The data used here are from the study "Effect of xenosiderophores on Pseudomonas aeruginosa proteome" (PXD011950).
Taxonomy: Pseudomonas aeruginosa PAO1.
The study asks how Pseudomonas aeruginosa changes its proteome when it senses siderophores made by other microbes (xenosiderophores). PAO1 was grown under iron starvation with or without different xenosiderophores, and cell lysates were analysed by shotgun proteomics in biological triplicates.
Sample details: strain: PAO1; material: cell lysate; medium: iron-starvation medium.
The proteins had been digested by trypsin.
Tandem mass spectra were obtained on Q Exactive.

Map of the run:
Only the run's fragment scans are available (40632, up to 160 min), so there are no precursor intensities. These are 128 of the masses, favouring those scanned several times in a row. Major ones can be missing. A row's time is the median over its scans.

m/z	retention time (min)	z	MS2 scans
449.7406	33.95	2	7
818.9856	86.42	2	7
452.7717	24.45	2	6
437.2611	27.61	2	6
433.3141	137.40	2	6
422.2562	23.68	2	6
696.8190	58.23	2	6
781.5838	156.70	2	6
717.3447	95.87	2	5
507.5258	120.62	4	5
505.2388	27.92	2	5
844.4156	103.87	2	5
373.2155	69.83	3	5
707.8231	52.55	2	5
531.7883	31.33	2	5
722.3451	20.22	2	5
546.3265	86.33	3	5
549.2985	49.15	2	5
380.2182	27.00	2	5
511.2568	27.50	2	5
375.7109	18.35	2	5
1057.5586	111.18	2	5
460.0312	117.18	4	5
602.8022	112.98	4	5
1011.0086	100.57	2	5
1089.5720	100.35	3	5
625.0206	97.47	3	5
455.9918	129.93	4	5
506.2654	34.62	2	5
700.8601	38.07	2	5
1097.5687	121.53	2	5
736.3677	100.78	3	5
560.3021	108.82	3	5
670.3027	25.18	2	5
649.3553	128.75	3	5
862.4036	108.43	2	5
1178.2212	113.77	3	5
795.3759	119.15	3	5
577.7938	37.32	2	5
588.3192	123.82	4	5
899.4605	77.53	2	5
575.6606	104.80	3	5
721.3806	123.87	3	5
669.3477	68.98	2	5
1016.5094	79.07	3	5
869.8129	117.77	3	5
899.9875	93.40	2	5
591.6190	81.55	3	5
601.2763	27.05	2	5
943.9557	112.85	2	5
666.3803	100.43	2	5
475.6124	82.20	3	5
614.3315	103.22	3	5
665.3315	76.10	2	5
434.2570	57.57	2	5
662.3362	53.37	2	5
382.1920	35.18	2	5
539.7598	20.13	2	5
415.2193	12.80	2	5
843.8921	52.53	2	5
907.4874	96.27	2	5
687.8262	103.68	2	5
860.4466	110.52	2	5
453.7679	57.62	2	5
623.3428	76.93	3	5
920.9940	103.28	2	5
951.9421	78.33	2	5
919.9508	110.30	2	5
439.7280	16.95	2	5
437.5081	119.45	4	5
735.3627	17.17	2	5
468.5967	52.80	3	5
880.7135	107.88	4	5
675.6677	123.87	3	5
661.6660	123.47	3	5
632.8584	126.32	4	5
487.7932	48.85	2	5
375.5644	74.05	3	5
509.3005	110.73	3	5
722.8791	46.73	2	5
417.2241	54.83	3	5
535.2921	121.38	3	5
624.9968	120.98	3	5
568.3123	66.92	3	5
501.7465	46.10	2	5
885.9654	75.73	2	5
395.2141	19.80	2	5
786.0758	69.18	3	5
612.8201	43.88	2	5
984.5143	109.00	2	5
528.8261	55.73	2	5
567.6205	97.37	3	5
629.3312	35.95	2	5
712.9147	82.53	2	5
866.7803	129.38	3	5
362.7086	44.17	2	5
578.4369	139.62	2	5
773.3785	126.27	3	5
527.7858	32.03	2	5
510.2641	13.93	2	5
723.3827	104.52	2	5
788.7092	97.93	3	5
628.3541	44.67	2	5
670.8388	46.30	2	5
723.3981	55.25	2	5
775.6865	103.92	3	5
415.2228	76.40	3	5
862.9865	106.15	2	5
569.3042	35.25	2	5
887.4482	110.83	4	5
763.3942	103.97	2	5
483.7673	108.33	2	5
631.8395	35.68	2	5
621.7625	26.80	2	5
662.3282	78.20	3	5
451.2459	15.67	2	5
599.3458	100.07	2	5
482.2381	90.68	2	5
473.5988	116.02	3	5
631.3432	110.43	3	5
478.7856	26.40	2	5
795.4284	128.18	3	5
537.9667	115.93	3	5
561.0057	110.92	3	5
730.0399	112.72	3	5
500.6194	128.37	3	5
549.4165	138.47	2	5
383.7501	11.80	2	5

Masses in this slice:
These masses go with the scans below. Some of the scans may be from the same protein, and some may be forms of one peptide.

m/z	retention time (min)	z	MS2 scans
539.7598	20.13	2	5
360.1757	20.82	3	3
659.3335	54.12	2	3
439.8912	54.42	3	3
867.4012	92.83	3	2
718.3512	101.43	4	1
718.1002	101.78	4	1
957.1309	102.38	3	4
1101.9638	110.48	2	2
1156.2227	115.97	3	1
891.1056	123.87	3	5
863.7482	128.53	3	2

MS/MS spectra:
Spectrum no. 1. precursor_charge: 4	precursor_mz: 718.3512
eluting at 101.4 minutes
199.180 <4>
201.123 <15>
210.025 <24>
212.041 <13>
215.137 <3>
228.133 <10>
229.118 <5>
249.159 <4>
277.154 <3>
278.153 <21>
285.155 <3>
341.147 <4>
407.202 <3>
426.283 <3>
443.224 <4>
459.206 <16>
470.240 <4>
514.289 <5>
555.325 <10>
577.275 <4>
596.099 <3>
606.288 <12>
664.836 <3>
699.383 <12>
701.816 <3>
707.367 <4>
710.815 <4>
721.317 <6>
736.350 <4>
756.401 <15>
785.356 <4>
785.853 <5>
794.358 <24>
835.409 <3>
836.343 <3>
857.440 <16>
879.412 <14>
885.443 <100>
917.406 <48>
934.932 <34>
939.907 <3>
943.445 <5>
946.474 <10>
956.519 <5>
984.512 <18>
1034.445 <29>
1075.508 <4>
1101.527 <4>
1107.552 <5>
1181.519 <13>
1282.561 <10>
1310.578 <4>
Fragment ions:
278.153 y2
606.288 y6
721.317 y7
836.343 y8
1034.445 y10
1181.519 y11
1282.561 y12
794.358 y15²⁺
879.412 y17²⁺
943.445 y18²⁺
426.283 b4
555.325 b5
699.383 b7
756.401 b8
885.443 b9
443.224 b9²⁺
984.512 b10
785.356 y15-H2O²⁺
785.853 y15-NH3²⁺
934.932 y18-NH3²⁺
956.519 a10
201.123 int. VE-CO
228.133 int. VQ
229.118 int. VE
285.155 int. VQG
407.202 int. PAHT
Sequence: IRGVESGGEVQGLPAHTFPTDDGGVDMK at M+1 [confident, 99%]
Protein: Type VI secretion system sheath protein TssC1 (tssC1, Q9I748)

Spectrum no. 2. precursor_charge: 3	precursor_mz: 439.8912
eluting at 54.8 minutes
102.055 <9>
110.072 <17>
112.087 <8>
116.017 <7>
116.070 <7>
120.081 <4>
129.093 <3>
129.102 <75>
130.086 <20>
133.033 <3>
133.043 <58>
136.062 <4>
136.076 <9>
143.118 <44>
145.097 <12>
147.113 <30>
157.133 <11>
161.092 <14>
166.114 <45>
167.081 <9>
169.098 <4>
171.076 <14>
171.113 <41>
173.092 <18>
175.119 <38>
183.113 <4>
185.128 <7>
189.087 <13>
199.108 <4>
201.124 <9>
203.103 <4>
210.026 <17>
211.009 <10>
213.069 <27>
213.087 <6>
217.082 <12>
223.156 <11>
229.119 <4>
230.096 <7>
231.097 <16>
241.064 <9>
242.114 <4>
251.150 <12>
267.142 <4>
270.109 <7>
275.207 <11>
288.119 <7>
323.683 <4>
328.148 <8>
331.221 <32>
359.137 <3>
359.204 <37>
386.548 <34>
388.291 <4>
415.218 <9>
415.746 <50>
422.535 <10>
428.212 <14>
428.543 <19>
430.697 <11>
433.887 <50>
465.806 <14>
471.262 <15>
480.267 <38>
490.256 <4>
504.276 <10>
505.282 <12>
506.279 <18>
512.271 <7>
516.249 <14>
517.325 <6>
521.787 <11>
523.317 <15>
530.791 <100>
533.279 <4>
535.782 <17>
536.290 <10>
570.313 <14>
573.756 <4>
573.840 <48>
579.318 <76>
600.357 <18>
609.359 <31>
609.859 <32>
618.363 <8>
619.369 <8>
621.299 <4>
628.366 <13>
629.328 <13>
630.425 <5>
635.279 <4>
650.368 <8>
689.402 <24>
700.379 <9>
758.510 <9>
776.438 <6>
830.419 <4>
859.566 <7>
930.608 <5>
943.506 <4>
Fragment ions:
175.119 y1
331.221 y2
166.114 y2²⁺
533.279 y4
267.142 y4²⁺
323.683 y5²⁺
359.204 y6²⁺
415.746 y7²⁺
480.267 y8²⁺
530.791 y9²⁺
579.318 y10²⁺
386.548 y10³⁺
359.137 b3
516.249 y4-NH3
700.379 y6-NH3
471.262 y8-H2O²⁺
521.787 y9-H2O²⁺
570.313 y10-H2O²⁺
133.043 a1
230.096 a2
433.887 precursor-H2O³⁺
328.148 int. PTE
415.218 int. TEIA
512.271 int. PTEIA
102.055 imm. E
112.087 imm. R-NH3
Sequence: C(cam)PTEIAISDRR [confident, 99%]
Protein: Type VI secretion system sheath protein TssC1 (tssC1, Q9I748)

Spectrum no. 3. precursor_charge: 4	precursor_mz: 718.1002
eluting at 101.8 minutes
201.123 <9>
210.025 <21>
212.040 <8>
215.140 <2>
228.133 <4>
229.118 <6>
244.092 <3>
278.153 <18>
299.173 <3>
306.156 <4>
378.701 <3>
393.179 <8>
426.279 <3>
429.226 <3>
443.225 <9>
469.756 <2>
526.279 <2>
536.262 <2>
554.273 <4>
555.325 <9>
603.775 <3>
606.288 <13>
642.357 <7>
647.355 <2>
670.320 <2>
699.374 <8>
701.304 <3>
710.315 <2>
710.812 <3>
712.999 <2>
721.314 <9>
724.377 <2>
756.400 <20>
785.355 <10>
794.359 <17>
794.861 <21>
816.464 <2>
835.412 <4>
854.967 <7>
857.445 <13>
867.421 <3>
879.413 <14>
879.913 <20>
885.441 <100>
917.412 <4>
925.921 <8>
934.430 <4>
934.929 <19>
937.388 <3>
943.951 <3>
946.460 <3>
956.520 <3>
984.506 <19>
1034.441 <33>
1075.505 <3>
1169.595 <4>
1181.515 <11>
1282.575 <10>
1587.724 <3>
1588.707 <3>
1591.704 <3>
Fragment ions:
278.153 y2
393.179 y3
606.288 y6
721.314 y7
937.388 y9
1034.441 y10
1181.515 y11
1282.575 y12
710.315 y13²⁺
1587.724 y15
794.359 y15²⁺
879.413 y17²⁺
426.279 b4
555.325 b5
642.357 b6
699.374 b7
756.400 b8
378.701 b8²⁺
885.441 b9
443.225 b9²⁺
984.506 b10
1169.595 b12
701.304 y13-H2O²⁺
785.355 y15-H2O²⁺
934.430 y18-H2O²⁺
934.929 y18-NH3²⁺
867.421 b9-H2O
857.445 a9
956.520 a10
201.123 int. VE-CO
228.133 int. VQ
229.118 int. VE
244.092 int. GGE
299.173 int. QGL
306.156 int. PAH
554.273 int. PAHTF
710.812 y13²⁺ iso1
794.861 y15²⁺ iso1
879.913 y17²⁺ iso1
Sequence: IRGVESGGEVQGLPAHTFPTDDGGVDMK [confident, 99%]
Protein: Type VI secretion system sheath protein TssC1 (tssC1, Q9I748)

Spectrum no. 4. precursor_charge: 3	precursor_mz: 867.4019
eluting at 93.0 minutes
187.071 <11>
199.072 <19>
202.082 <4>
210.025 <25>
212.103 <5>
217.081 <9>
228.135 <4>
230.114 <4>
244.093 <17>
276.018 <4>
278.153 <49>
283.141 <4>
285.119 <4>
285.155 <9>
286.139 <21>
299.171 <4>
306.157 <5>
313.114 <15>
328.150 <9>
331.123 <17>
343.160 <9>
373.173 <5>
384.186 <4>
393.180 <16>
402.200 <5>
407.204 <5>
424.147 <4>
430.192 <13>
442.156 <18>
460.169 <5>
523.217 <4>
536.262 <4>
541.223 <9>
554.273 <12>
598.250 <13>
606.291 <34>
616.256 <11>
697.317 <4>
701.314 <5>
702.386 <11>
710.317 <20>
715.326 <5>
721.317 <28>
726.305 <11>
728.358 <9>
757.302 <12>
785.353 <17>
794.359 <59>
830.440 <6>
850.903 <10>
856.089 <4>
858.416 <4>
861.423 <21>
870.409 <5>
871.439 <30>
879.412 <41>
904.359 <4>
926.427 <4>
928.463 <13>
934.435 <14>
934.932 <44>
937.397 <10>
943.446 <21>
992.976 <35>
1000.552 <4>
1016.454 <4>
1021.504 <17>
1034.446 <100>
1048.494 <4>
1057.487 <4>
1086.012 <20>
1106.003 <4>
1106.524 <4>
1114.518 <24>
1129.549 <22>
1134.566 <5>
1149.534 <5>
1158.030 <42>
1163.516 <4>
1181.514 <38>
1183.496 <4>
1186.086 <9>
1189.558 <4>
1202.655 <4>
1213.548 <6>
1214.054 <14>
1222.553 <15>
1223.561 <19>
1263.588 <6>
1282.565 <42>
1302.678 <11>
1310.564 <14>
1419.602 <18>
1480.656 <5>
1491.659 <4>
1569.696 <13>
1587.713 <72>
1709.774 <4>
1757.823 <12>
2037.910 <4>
Relative to scan 3, the neutral mass is about 269.19 Da lighter. Shared peaks include scan 3's y9, y10, y11, y12, y13²⁺, y15, y15²⁺ and y17²⁺. Shifted by that mass: scan 3's b5 to 286.139 (b3 here), b6 to 373.173 (b4 here), b7 to 430.192 (b5 here), b9 to 616.256 (b7 here), b10 to 715.326 (b8 here).
Fragment ions:
278.153 y2
393.180 y3
606.291 y6
721.317 y7
937.397 y9
1034.446 y10
1181.514 y11
1282.565 y12
710.317 y13²⁺
1587.713 y15
794.359 y15²⁺
850.903 y16²⁺
1757.823 y17
879.412 y17²⁺
943.446 y18²⁺
992.976 y19²⁺
1057.487 y20²⁺
1086.012 y21²⁺
1114.518 y22²⁺
1158.030 y23²⁺
1222.553 y24²⁺
286.139 b3
373.173 b4
430.192 b5
616.256 b7
715.326 b8
1163.516 y11-H2O
701.314 y13-H2O²⁺
1569.696 y15-H2O
785.353 y15-H2O²⁺
870.409 y17-H2O²⁺
934.435 y18-H2O²⁺
934.932 y18-NH3²⁺
1048.494 y20-H2O²⁺
1106.003 y22-NH3²⁺
1149.534 y23-NH3²⁺
1213.548 y24-H2O²⁺
1214.054 y24-NH3²⁺
1263.588 y25-NH3²⁺
598.250 b7-H2O
697.317 b8-H2O
402.200 a5
187.071 int. GE
199.072 int. ES-H2O
202.082 int. SGG
217.081 int. ES
228.135 int. VQ
244.093 int. GGE
285.155 int. VQG
299.171 int. QGL
306.157 int. PAH
331.123 int. ESGG
343.160 int. GGEV
407.204 int. PAHT
554.273 int. PAHTF
Sequence: GVESGGEVQGLPAHTFPTDDGGVDMK [confident, 99%]
Protein: Type VI secretion system sheath protein TssC1 (tssC1, Q9I748)

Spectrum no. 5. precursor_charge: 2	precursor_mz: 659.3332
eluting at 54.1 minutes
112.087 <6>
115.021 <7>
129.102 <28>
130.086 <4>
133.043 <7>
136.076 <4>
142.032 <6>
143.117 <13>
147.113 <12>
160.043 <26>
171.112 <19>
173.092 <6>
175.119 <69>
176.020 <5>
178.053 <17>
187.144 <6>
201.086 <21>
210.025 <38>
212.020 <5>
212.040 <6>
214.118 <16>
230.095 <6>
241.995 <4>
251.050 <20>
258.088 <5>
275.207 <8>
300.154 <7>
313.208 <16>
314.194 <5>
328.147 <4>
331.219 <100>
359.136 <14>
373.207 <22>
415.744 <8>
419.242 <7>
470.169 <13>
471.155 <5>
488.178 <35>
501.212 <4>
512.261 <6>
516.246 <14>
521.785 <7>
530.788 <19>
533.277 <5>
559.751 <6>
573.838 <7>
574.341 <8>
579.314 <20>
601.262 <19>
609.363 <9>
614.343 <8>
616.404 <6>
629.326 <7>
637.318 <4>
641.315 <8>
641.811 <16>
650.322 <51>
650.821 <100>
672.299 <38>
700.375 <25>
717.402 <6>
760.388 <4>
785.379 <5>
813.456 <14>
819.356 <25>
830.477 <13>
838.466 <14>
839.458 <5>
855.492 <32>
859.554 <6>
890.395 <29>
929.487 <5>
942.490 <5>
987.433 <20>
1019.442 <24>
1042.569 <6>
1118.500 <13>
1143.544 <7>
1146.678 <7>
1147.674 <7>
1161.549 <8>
Same neutral mass as scan 2, at another charge. The peaks in common include that scan's b3, y1, y2, y4, y7²⁺, y9²⁺ and y10²⁺.
Fragment ions:
175.119 y1
331.219 y2
533.277 y4
717.402 y6
830.477 y7
415.744 y7²⁺
530.788 y9²⁺
579.314 y10²⁺
258.088 b2
359.136 b3
488.178 b4
601.262 b5
672.299 b6
785.379 b7
987.433 b9
1143.544 b10
313.208 y2-H2O
314.194 y2-NH3
516.246 y4-NH3
629.326 y5-NH3
700.375 y6-NH3
813.456 y7-NH3
942.490 y8-NH3
1042.569 y9-H2O
521.785 y9-H2O²⁺
470.169 b4-H2O
133.043 a1
230.095 a2
650.322 precursor-H2O²⁺
650.821 precursor-NH3²⁺
328.147 int. PTE
112.087 imm. R-NH3
Sequence: C(cam)PTEIAISDRR [confident, 99%]
Protein: Type VI secretion system sheath protein TssC1 (tssC1, Q9I748)

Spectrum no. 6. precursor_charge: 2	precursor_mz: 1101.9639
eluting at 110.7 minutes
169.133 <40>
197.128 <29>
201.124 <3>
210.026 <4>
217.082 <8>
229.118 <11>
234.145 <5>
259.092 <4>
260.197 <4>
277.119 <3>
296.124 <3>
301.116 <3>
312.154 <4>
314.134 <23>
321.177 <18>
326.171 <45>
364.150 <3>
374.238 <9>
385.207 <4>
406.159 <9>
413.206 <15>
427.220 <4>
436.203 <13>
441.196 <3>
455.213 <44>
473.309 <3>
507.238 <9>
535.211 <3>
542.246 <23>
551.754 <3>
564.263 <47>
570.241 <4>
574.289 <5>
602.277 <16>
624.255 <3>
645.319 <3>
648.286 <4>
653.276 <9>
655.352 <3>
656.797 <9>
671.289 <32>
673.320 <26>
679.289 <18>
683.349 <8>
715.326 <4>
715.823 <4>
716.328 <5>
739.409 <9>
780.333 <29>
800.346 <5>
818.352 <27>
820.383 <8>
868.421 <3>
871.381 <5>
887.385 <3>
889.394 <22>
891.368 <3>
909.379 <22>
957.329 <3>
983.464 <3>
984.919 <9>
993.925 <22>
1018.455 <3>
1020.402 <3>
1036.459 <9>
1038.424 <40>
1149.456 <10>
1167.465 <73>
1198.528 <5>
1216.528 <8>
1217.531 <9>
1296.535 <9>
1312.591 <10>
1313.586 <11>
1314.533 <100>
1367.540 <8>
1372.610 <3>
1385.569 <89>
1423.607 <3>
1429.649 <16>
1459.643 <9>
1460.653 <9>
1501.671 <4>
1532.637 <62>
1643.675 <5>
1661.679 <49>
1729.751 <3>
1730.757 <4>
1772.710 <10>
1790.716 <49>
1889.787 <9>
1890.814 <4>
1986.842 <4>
Fragment ions:
234.145 y2
321.177 y3
436.203 y4
507.238 y5
564.263 y6
679.289 y7
780.333 y8
909.379 y9
1038.424 y10
1167.465 y11
1314.533 y12
1385.569 y13
1532.637 y14
1661.679 y15
1790.716 y16
1889.787 y17
1986.842 y18
993.925 y18²⁺
217.082 b2
314.134 b3
413.206 b4
542.246 b5
671.289 b6
818.352 b7
889.394 b8
1036.459 b9
891.368 y9-H2O
1020.402 y10-H2O
1149.456 y11-H2O
1643.675 y15-H2O
1772.710 y16-H2O
984.919 y18-H2O²⁺
296.124 b3-H2O
653.276 b6-H2O
800.346 b7-H2O
871.381 b8-H2O
1018.455 b9-H2O
385.207 a4
169.133 int. PV-CO
197.128 int. PV
201.124 int. VE-CO
229.118 int. VE
259.092 int. EE
277.119 int. EF
312.154 int. DPV
326.171 int. PVE
406.159 int. EEF
441.196 int. DPVE
455.213 int. PVEE
602.277 int. PVEEF
673.320 int. PVEEFA
Sequence: TDPVEEFAFEEETDGADSSK [confident, 99%]
Protein: Type VI secretion system sheath protein TssC1 (tssC1, Q9I748)

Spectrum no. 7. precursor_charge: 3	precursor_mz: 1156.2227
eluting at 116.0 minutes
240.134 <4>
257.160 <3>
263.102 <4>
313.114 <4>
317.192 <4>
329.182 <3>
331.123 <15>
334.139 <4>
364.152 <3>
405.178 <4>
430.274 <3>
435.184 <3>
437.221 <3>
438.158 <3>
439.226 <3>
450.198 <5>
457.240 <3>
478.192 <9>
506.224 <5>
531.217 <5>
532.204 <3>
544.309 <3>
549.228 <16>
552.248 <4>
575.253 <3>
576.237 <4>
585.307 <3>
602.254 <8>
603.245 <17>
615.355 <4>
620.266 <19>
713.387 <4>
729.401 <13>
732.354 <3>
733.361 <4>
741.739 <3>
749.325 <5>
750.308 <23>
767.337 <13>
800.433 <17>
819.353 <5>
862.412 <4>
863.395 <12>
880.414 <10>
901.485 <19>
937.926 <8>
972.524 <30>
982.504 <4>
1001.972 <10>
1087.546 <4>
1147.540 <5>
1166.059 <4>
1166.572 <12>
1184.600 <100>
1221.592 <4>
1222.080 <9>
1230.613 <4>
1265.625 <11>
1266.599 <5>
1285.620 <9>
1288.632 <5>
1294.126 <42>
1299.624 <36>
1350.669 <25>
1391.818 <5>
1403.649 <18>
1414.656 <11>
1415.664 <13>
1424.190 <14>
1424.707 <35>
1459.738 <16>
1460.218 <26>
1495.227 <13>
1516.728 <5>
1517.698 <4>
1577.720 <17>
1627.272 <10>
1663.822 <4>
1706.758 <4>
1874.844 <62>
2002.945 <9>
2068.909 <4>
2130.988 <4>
Fragment ions:
317.192 y3
430.274 y4
615.355 y6
729.401 y7
800.433 y8
901.485 y9
972.524 y10
1087.546 y11
1184.600 y12
1299.624 y13
1414.656 y14
1577.720 y15
1706.758 y16
1874.844 y18
937.926 y18²⁺
2002.945 y19
1001.972 y19²⁺
2130.988 y20
1166.059 y22²⁺
1265.625 y24²⁺
1294.126 y25²⁺
1350.669 y26²⁺
1424.190 y27²⁺
1459.738 y28²⁺
1495.227 y29²⁺
331.123 b3
478.192 b4
549.228 b5
620.266 b6
767.337 b7
880.414 b8
1166.572 y12-H2O
1221.592 y23-NH3²⁺
1285.620 y25-NH3²⁺
1415.664 y27-NH3²⁺
313.114 b3-H2O
531.217 b5-H2O
532.204 b5-NH3
602.254 b6-H2O
603.245 b6-NH3
749.325 b7-H2O
750.308 b7-NH3
862.412 b8-H2O
863.395 b8-NH3
450.198 a4
257.160 int. QK
263.102 int. DF
329.182 int. QSL
334.139 int. DFA
364.152 int. TDF
405.178 int. DFAA
435.184 int. TDFA
457.240 int. QSLQ
Sequence: NTDFAAFIGAQSLQKPAEYDDPDATANANLAAR [confident, 99%]
Protein: Type VI secretion system sheath protein TssC1 (tssC1, Q9I748)

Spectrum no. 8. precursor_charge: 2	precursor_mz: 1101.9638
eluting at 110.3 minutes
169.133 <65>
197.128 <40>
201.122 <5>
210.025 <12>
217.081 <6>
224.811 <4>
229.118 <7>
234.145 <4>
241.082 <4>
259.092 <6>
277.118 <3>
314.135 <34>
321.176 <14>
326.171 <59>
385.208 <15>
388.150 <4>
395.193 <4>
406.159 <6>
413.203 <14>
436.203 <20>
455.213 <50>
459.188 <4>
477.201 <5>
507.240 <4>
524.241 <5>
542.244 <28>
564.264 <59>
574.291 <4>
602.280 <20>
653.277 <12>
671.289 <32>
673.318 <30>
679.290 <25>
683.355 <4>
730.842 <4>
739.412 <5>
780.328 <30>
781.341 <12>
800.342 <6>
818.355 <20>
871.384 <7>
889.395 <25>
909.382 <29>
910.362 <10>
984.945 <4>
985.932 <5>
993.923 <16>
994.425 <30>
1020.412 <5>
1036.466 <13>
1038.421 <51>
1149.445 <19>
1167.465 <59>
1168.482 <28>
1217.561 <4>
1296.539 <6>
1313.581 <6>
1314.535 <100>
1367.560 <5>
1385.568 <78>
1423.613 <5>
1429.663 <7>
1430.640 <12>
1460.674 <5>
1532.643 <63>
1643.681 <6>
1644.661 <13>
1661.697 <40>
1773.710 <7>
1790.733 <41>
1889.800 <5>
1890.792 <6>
Same precursor as scan 6 and at about the same time. Recurring here: that scan's y11, y12, y13, y14, y15, y16, y17 and y18²⁺.
Fragment ions:
234.145 y2
321.176 y3
436.203 y4
507.240 y5
564.264 y6
679.290 y7
780.328 y8
909.382 y9
1038.421 y10
1167.465 y11
1314.535 y12
1385.568 y13
1532.643 y14
1661.697 y15
1790.733 y16
1889.800 y17
993.923 y18²⁺
217.081 b2
314.135 b3
413.203 b4
542.244 b5
671.289 b6
818.355 b7
889.395 b8
1036.466 b9
1423.613 b12
1020.412 y10-H2O
1149.445 y11-H2O
1296.539 y12-H2O
1367.560 y13-H2O
1643.681 y15-H2O
1644.661 y15-NH3
1773.710 y16-NH3
395.193 b4-H2O
524.241 b5-H2O
653.277 b6-H2O
800.342 b7-H2O
871.384 b8-H2O
385.208 a4
169.133 int. PV-CO
197.128 int. PV
201.122 int. VE-CO
229.118 int. VE
241.082 int. EE-H2O
259.092 int. EE
277.118 int. EF
326.171 int. PVE
388.150 int. EEF-H2O
406.159 int. EEF
455.213 int. PVEE
477.201 int. EEFA
602.280 int. PVEEF
673.318 int. PVEEFA
994.425 y18²⁺ iso1
1890.792 y17 iso1
Sequence: TDPVEEFAFEEETDGADSSK [confident, 99%]
Protein: Type VI secretion system sheath protein TssC1 (tssC1, Q9I748)

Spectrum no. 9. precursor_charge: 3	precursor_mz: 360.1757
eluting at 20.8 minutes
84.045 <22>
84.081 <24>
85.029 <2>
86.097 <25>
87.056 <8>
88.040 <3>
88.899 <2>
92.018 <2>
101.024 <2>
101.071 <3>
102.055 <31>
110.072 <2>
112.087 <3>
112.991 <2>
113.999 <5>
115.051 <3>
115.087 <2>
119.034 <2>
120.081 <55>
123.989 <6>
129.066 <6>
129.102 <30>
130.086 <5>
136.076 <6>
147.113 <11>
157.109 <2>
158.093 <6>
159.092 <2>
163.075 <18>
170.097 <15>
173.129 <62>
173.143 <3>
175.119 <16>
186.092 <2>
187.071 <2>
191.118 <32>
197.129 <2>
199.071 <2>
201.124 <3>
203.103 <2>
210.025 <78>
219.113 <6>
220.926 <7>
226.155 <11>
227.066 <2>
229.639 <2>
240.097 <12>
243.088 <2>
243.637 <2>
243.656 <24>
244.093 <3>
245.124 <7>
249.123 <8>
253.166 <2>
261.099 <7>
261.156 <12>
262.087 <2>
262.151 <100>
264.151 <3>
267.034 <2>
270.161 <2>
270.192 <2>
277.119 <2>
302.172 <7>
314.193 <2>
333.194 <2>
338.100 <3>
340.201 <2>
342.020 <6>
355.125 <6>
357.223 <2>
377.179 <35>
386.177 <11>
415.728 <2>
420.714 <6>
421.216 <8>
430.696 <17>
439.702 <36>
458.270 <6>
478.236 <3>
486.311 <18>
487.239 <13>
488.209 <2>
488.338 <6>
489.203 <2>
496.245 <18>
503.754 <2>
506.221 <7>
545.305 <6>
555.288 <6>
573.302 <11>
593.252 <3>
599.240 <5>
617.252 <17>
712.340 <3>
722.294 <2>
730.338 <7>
Fragment ions:
175.119 y1
262.151 y2
377.179 y3
506.221 y4
593.252 y5
722.294 y6
439.702 y7²⁺
496.245 y8²⁺
201.124 b2
357.223 b3
243.637 b4²⁺
573.302 b5
157.109 y1-H2O
158.093 y1-NH3
245.124 y2-NH3
488.209 y4-H2O
430.696 y7-H2O²⁺
487.239 y8-H2O²⁺
340.201 b3-NH3
555.288 b5-H2O
173.129 a2
545.305 a5
84.045 imm. E-H2O
86.097 imm. L/I
88.040 imm. D
102.055 imm. E
112.087 imm. R-NH3
Sequence: SLRESEDSR [confident, 99%]
Protein: Type VI secretion system sheath protein TssC1 (tssC1, Q9I748)

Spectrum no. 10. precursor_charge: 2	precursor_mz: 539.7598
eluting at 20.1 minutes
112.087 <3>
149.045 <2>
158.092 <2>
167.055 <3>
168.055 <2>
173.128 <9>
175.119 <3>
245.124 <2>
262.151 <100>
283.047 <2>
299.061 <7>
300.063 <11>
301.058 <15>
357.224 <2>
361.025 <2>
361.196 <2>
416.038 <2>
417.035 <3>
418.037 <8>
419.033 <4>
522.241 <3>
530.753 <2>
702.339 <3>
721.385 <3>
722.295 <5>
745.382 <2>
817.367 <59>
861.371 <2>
The same neutral mass as scan 9, in a different charge state. Recurring here: that scan's b3, y1, y2 and y6.
Fragment ions:
175.119 y1
262.151 y2
722.295 y6
357.224 b3
702.339 b6
817.367 b7
158.092 y1-NH3
245.124 y2-NH3
861.371 y7-NH3
173.128 a2
530.753 precursor-H2O²⁺
112.087 imm. R-NH3
Sequence: SLRESEDSR [confident, 99%]
Protein: Type VI secretion system sheath protein TssC1 (tssC1, Q9I748)

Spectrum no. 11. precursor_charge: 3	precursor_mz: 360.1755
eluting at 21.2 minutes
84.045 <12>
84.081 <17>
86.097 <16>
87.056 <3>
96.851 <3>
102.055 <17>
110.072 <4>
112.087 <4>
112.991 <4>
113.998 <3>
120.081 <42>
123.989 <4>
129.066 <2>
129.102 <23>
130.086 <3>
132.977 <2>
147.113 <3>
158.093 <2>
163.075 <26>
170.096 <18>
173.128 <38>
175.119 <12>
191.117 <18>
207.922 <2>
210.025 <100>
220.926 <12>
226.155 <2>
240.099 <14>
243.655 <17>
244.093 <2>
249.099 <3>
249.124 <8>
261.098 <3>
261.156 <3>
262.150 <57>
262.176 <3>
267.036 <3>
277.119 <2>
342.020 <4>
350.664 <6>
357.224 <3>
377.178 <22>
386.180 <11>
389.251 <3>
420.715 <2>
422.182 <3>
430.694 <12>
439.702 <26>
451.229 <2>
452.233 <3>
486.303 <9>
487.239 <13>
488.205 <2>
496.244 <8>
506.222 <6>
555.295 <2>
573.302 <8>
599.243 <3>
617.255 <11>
Same neutral mass as scan 10, at another charge. The peaks in common include scan 10's b3, y1 and y2.
Fragment ions:
175.119 y1
262.150 y2
377.178 y3
506.222 y4
439.702 y7²⁺
496.244 y8²⁺
357.224 b3
573.302 b5
158.093 y1-NH3
488.205 y4-H2O
430.694 y7-H2O²⁺
487.239 y8-H2O²⁺
173.128 a2
84.045 imm. E-H2O
86.097 imm. L/I
102.055 imm. E
112.087 imm. R-NH3
Sequence: SLRESEDSR [confident, 99%]
Protein: Type VI secretion system sheath protein TssC1 (tssC1, Q9I748)

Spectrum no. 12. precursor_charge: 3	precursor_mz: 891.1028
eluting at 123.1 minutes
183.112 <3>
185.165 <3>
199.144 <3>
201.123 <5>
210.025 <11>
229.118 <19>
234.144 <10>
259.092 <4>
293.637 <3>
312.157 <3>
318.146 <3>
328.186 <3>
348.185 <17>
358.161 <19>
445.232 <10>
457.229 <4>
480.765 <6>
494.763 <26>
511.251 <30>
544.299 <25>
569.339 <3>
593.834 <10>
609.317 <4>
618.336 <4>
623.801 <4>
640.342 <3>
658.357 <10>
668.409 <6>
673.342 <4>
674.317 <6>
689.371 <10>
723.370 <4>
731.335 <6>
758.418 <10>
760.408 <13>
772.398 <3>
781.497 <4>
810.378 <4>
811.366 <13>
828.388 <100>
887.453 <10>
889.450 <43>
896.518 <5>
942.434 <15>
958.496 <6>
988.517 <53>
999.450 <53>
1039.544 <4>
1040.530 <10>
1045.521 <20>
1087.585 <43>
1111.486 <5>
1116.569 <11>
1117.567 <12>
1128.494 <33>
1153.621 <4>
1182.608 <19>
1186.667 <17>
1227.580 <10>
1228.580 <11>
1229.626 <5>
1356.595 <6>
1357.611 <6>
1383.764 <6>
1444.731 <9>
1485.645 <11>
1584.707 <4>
Fragment ions:
234.144 y2
348.185 y3
511.251 y4
674.317 y5
731.335 y6
828.388 y7
942.434 y8
999.450 y9
1128.494 y10
1227.580 y11
1356.595 y12
1485.645 y13
1584.707 y14
618.336 b6
689.371 b7
760.408 b8
889.450 b9
445.232 b9²⁺
988.517 b10
494.763 b10²⁺
1087.585 b11
544.299 b11²⁺
1186.667 b12
593.834 b12²⁺
658.357 b13²⁺
1444.731 b14
772.398 b15²⁺
810.378 y7-H2O
811.366 y7-NH3
199.144 int. VV
201.123 int. EV-CO
229.118 int. EV
259.092 int. EE
318.146 int. PGY
328.186 int. EVV
358.161 int. VEE
457.229 int. VVEE
1228.580 y11 iso1
Sequence: AQHPLAAAEVVVEEVEGNPGYYNSK [confident, 99%]
Protein: Type VI secretion system sheath protein TssC1 (tssC1, Q9I748)

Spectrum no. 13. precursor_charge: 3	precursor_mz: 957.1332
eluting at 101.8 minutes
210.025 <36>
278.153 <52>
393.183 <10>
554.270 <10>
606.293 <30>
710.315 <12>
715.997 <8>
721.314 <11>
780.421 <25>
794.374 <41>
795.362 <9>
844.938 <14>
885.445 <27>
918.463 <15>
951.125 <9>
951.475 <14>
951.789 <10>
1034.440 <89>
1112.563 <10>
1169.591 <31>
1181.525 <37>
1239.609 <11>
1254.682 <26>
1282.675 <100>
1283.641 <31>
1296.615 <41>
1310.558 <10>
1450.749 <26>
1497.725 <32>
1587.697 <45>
The same neutral mass as scan 3, at another charge and at about the same time. Recurring here: that scan's y3, y6, y7, y10, y11, y13²⁺, y15 and y15²⁺.
Fragment ions:
278.153 y2
393.183 y3
606.293 y6
721.314 y7
1034.440 y10
1181.525 y11
710.315 y13²⁺
1587.697 y15
794.374 y15²⁺
885.445 b9
1112.563 b11
1169.591 b12
1282.675 b13
1450.749 b15
844.938 b17²⁺
918.463 b18²⁺
1296.615 b26²⁺
1254.682 a13
951.125 precursor-H2O³⁺
554.270 int. PAHTF
Sequence: IRGVESGGEVQGLPAHTFPTDDGGVDMK [probable, 90%]
Protein: Type VI secretion system sheath protein TssC1 (tssC1, Q9I748)

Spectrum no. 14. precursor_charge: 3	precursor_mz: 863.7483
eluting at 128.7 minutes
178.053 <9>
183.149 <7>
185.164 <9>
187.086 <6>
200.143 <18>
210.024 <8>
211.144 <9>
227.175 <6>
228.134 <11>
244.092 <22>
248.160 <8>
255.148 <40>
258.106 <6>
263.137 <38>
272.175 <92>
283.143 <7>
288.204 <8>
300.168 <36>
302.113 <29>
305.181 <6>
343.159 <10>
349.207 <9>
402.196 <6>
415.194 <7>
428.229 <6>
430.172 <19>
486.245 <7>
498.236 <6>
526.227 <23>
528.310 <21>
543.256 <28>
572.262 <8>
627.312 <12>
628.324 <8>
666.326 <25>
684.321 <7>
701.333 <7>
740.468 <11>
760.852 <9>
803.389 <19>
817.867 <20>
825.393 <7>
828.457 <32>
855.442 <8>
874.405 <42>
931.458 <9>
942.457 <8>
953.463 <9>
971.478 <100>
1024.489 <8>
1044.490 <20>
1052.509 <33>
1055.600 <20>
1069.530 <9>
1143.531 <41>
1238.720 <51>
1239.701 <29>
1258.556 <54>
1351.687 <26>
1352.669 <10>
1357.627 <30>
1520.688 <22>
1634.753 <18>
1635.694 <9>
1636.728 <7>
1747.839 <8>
Fragment ions:
248.160 y2
349.207 y3
666.326 y6
803.389 y7
402.196 y7²⁺
971.478 y9
486.245 y9²⁺
1143.531 y11
572.262 y11²⁺
1258.556 y12
1357.627 y13
1520.688 y14
760.852 y14²⁺
1634.753 y15
817.867 y15²⁺
1747.839 y16
874.405 y16²⁺
300.168 b2
428.229 b3
543.256 b4
1069.530 b8
953.463 y9-H2O
526.227 b4-NH3
825.393 b6-NH3
1052.509 b8-NH3
272.175 a2
227.175 int. IL
228.134 int. LN
244.092 int. QD
263.137 int. YV
302.113 int. DW
415.194 int. DWI
430.172 int. QDW
Sequence: WLQDWILNYVDGDPAHSTETTK [confident, 99%]
Protein: Type VI secretion system sheath protein TssC1 (tssC1, Q9I748)

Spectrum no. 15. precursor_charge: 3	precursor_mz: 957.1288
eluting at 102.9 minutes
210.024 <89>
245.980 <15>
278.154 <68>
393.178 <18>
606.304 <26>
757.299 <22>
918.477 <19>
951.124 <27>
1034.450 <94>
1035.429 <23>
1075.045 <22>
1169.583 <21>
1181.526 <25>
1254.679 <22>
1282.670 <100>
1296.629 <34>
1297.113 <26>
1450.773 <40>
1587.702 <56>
The same neutral mass as scan 3, in a different charge state. Shared peaks include scan 3's b12, y2, y3, y10, y11 and y15.
Fragment ions:
278.154 y2
393.178 y3
606.304 y6
1034.450 y10
1181.526 y11
1587.702 y15
1169.583 b12
1282.670 b13
1450.773 b15
918.477 b18²⁺
1075.045 b21²⁺
1296.629 b26²⁺
1254.679 a13
951.124 precursor-H2O³⁺
Sequence: IRGVESGGEVQGLPAHTFPTDDGGVDMK [probable, 90%]
Protein: Type VI secretion system sheath protein TssC1 (tssC1, Q9I748)

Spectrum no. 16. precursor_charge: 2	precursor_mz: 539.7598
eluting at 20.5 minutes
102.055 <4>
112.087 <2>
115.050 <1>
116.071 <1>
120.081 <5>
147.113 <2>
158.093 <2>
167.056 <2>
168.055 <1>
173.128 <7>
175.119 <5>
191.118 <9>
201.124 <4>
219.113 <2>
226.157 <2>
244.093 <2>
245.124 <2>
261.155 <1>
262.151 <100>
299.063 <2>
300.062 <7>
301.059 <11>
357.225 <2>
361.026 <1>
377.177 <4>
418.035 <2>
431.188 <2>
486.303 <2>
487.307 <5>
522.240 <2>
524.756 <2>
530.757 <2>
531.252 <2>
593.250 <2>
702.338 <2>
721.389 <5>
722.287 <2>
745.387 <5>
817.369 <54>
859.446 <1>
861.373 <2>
The same precursor as scan 10 and at about the same time. The peaks in common include that scan's b3, b6, b7, y1, y2 and y6.
Fragment ions:
175.119 y1
262.151 y2
377.177 y3
593.250 y5
722.287 y6
201.124 b2
357.225 b3
702.338 b6
817.369 b7
158.093 y1-NH3
245.124 y2-NH3
861.373 y7-NH3
431.188 y7-NH3²⁺
173.128 a2
530.757 precursor-H2O²⁺
531.252 precursor-NH3²⁺
102.055 imm. E
112.087 imm. R-NH3
Sequence: SLRESEDSR [confident, 99%]
Protein: Type VI secretion system sheath protein TssC1 (tssC1, Q9I748)

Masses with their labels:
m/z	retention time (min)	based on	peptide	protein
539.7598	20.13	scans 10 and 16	SLRESEDSR	tssC1
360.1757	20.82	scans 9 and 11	SLRESEDSR	tssC1
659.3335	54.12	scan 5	C(cam)PTEIAISDRR	tssC1
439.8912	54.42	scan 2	C(cam)PTEIAISDRR	tssC1
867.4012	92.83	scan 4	GVESGGEVQGLPAHTFPTDDGGVDMK	tssC1
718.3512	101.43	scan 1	IRGVESGGEVQGLPAHTFPTDDGGVDMK at M+1	tssC1
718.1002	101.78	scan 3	IRGVESGGEVQGLPAHTFPTDDGGVDMK	tssC1
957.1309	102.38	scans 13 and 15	IRGVESGGEVQGLPAHTFPTDDGGVDMK	tssC1
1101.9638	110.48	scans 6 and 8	TDPVEEFAFEEETDGADSSK	tssC1
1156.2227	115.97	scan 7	NTDFAAFIGAQSLQKPAEYDDPDATANANLAAR	tssC1
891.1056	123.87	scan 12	AQHPLAAAEVVVEEVEGNPGYYNSK	tssC1
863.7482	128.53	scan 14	WLQDWILNYVDGDPAHSTETTK	tssC1

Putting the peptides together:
- Scans 1, 2, 3, 4, 5, 6, 7, 8, 9, 10, 11, 12, 13, 14, 15 and 16: 8 peptides of Type VI secretion system sheath protein TssC1 (tssC1, Q9I748). These scans cover residues 230-238, 257-276, 303-341, 358-390 and 424-470 of its 498 residues.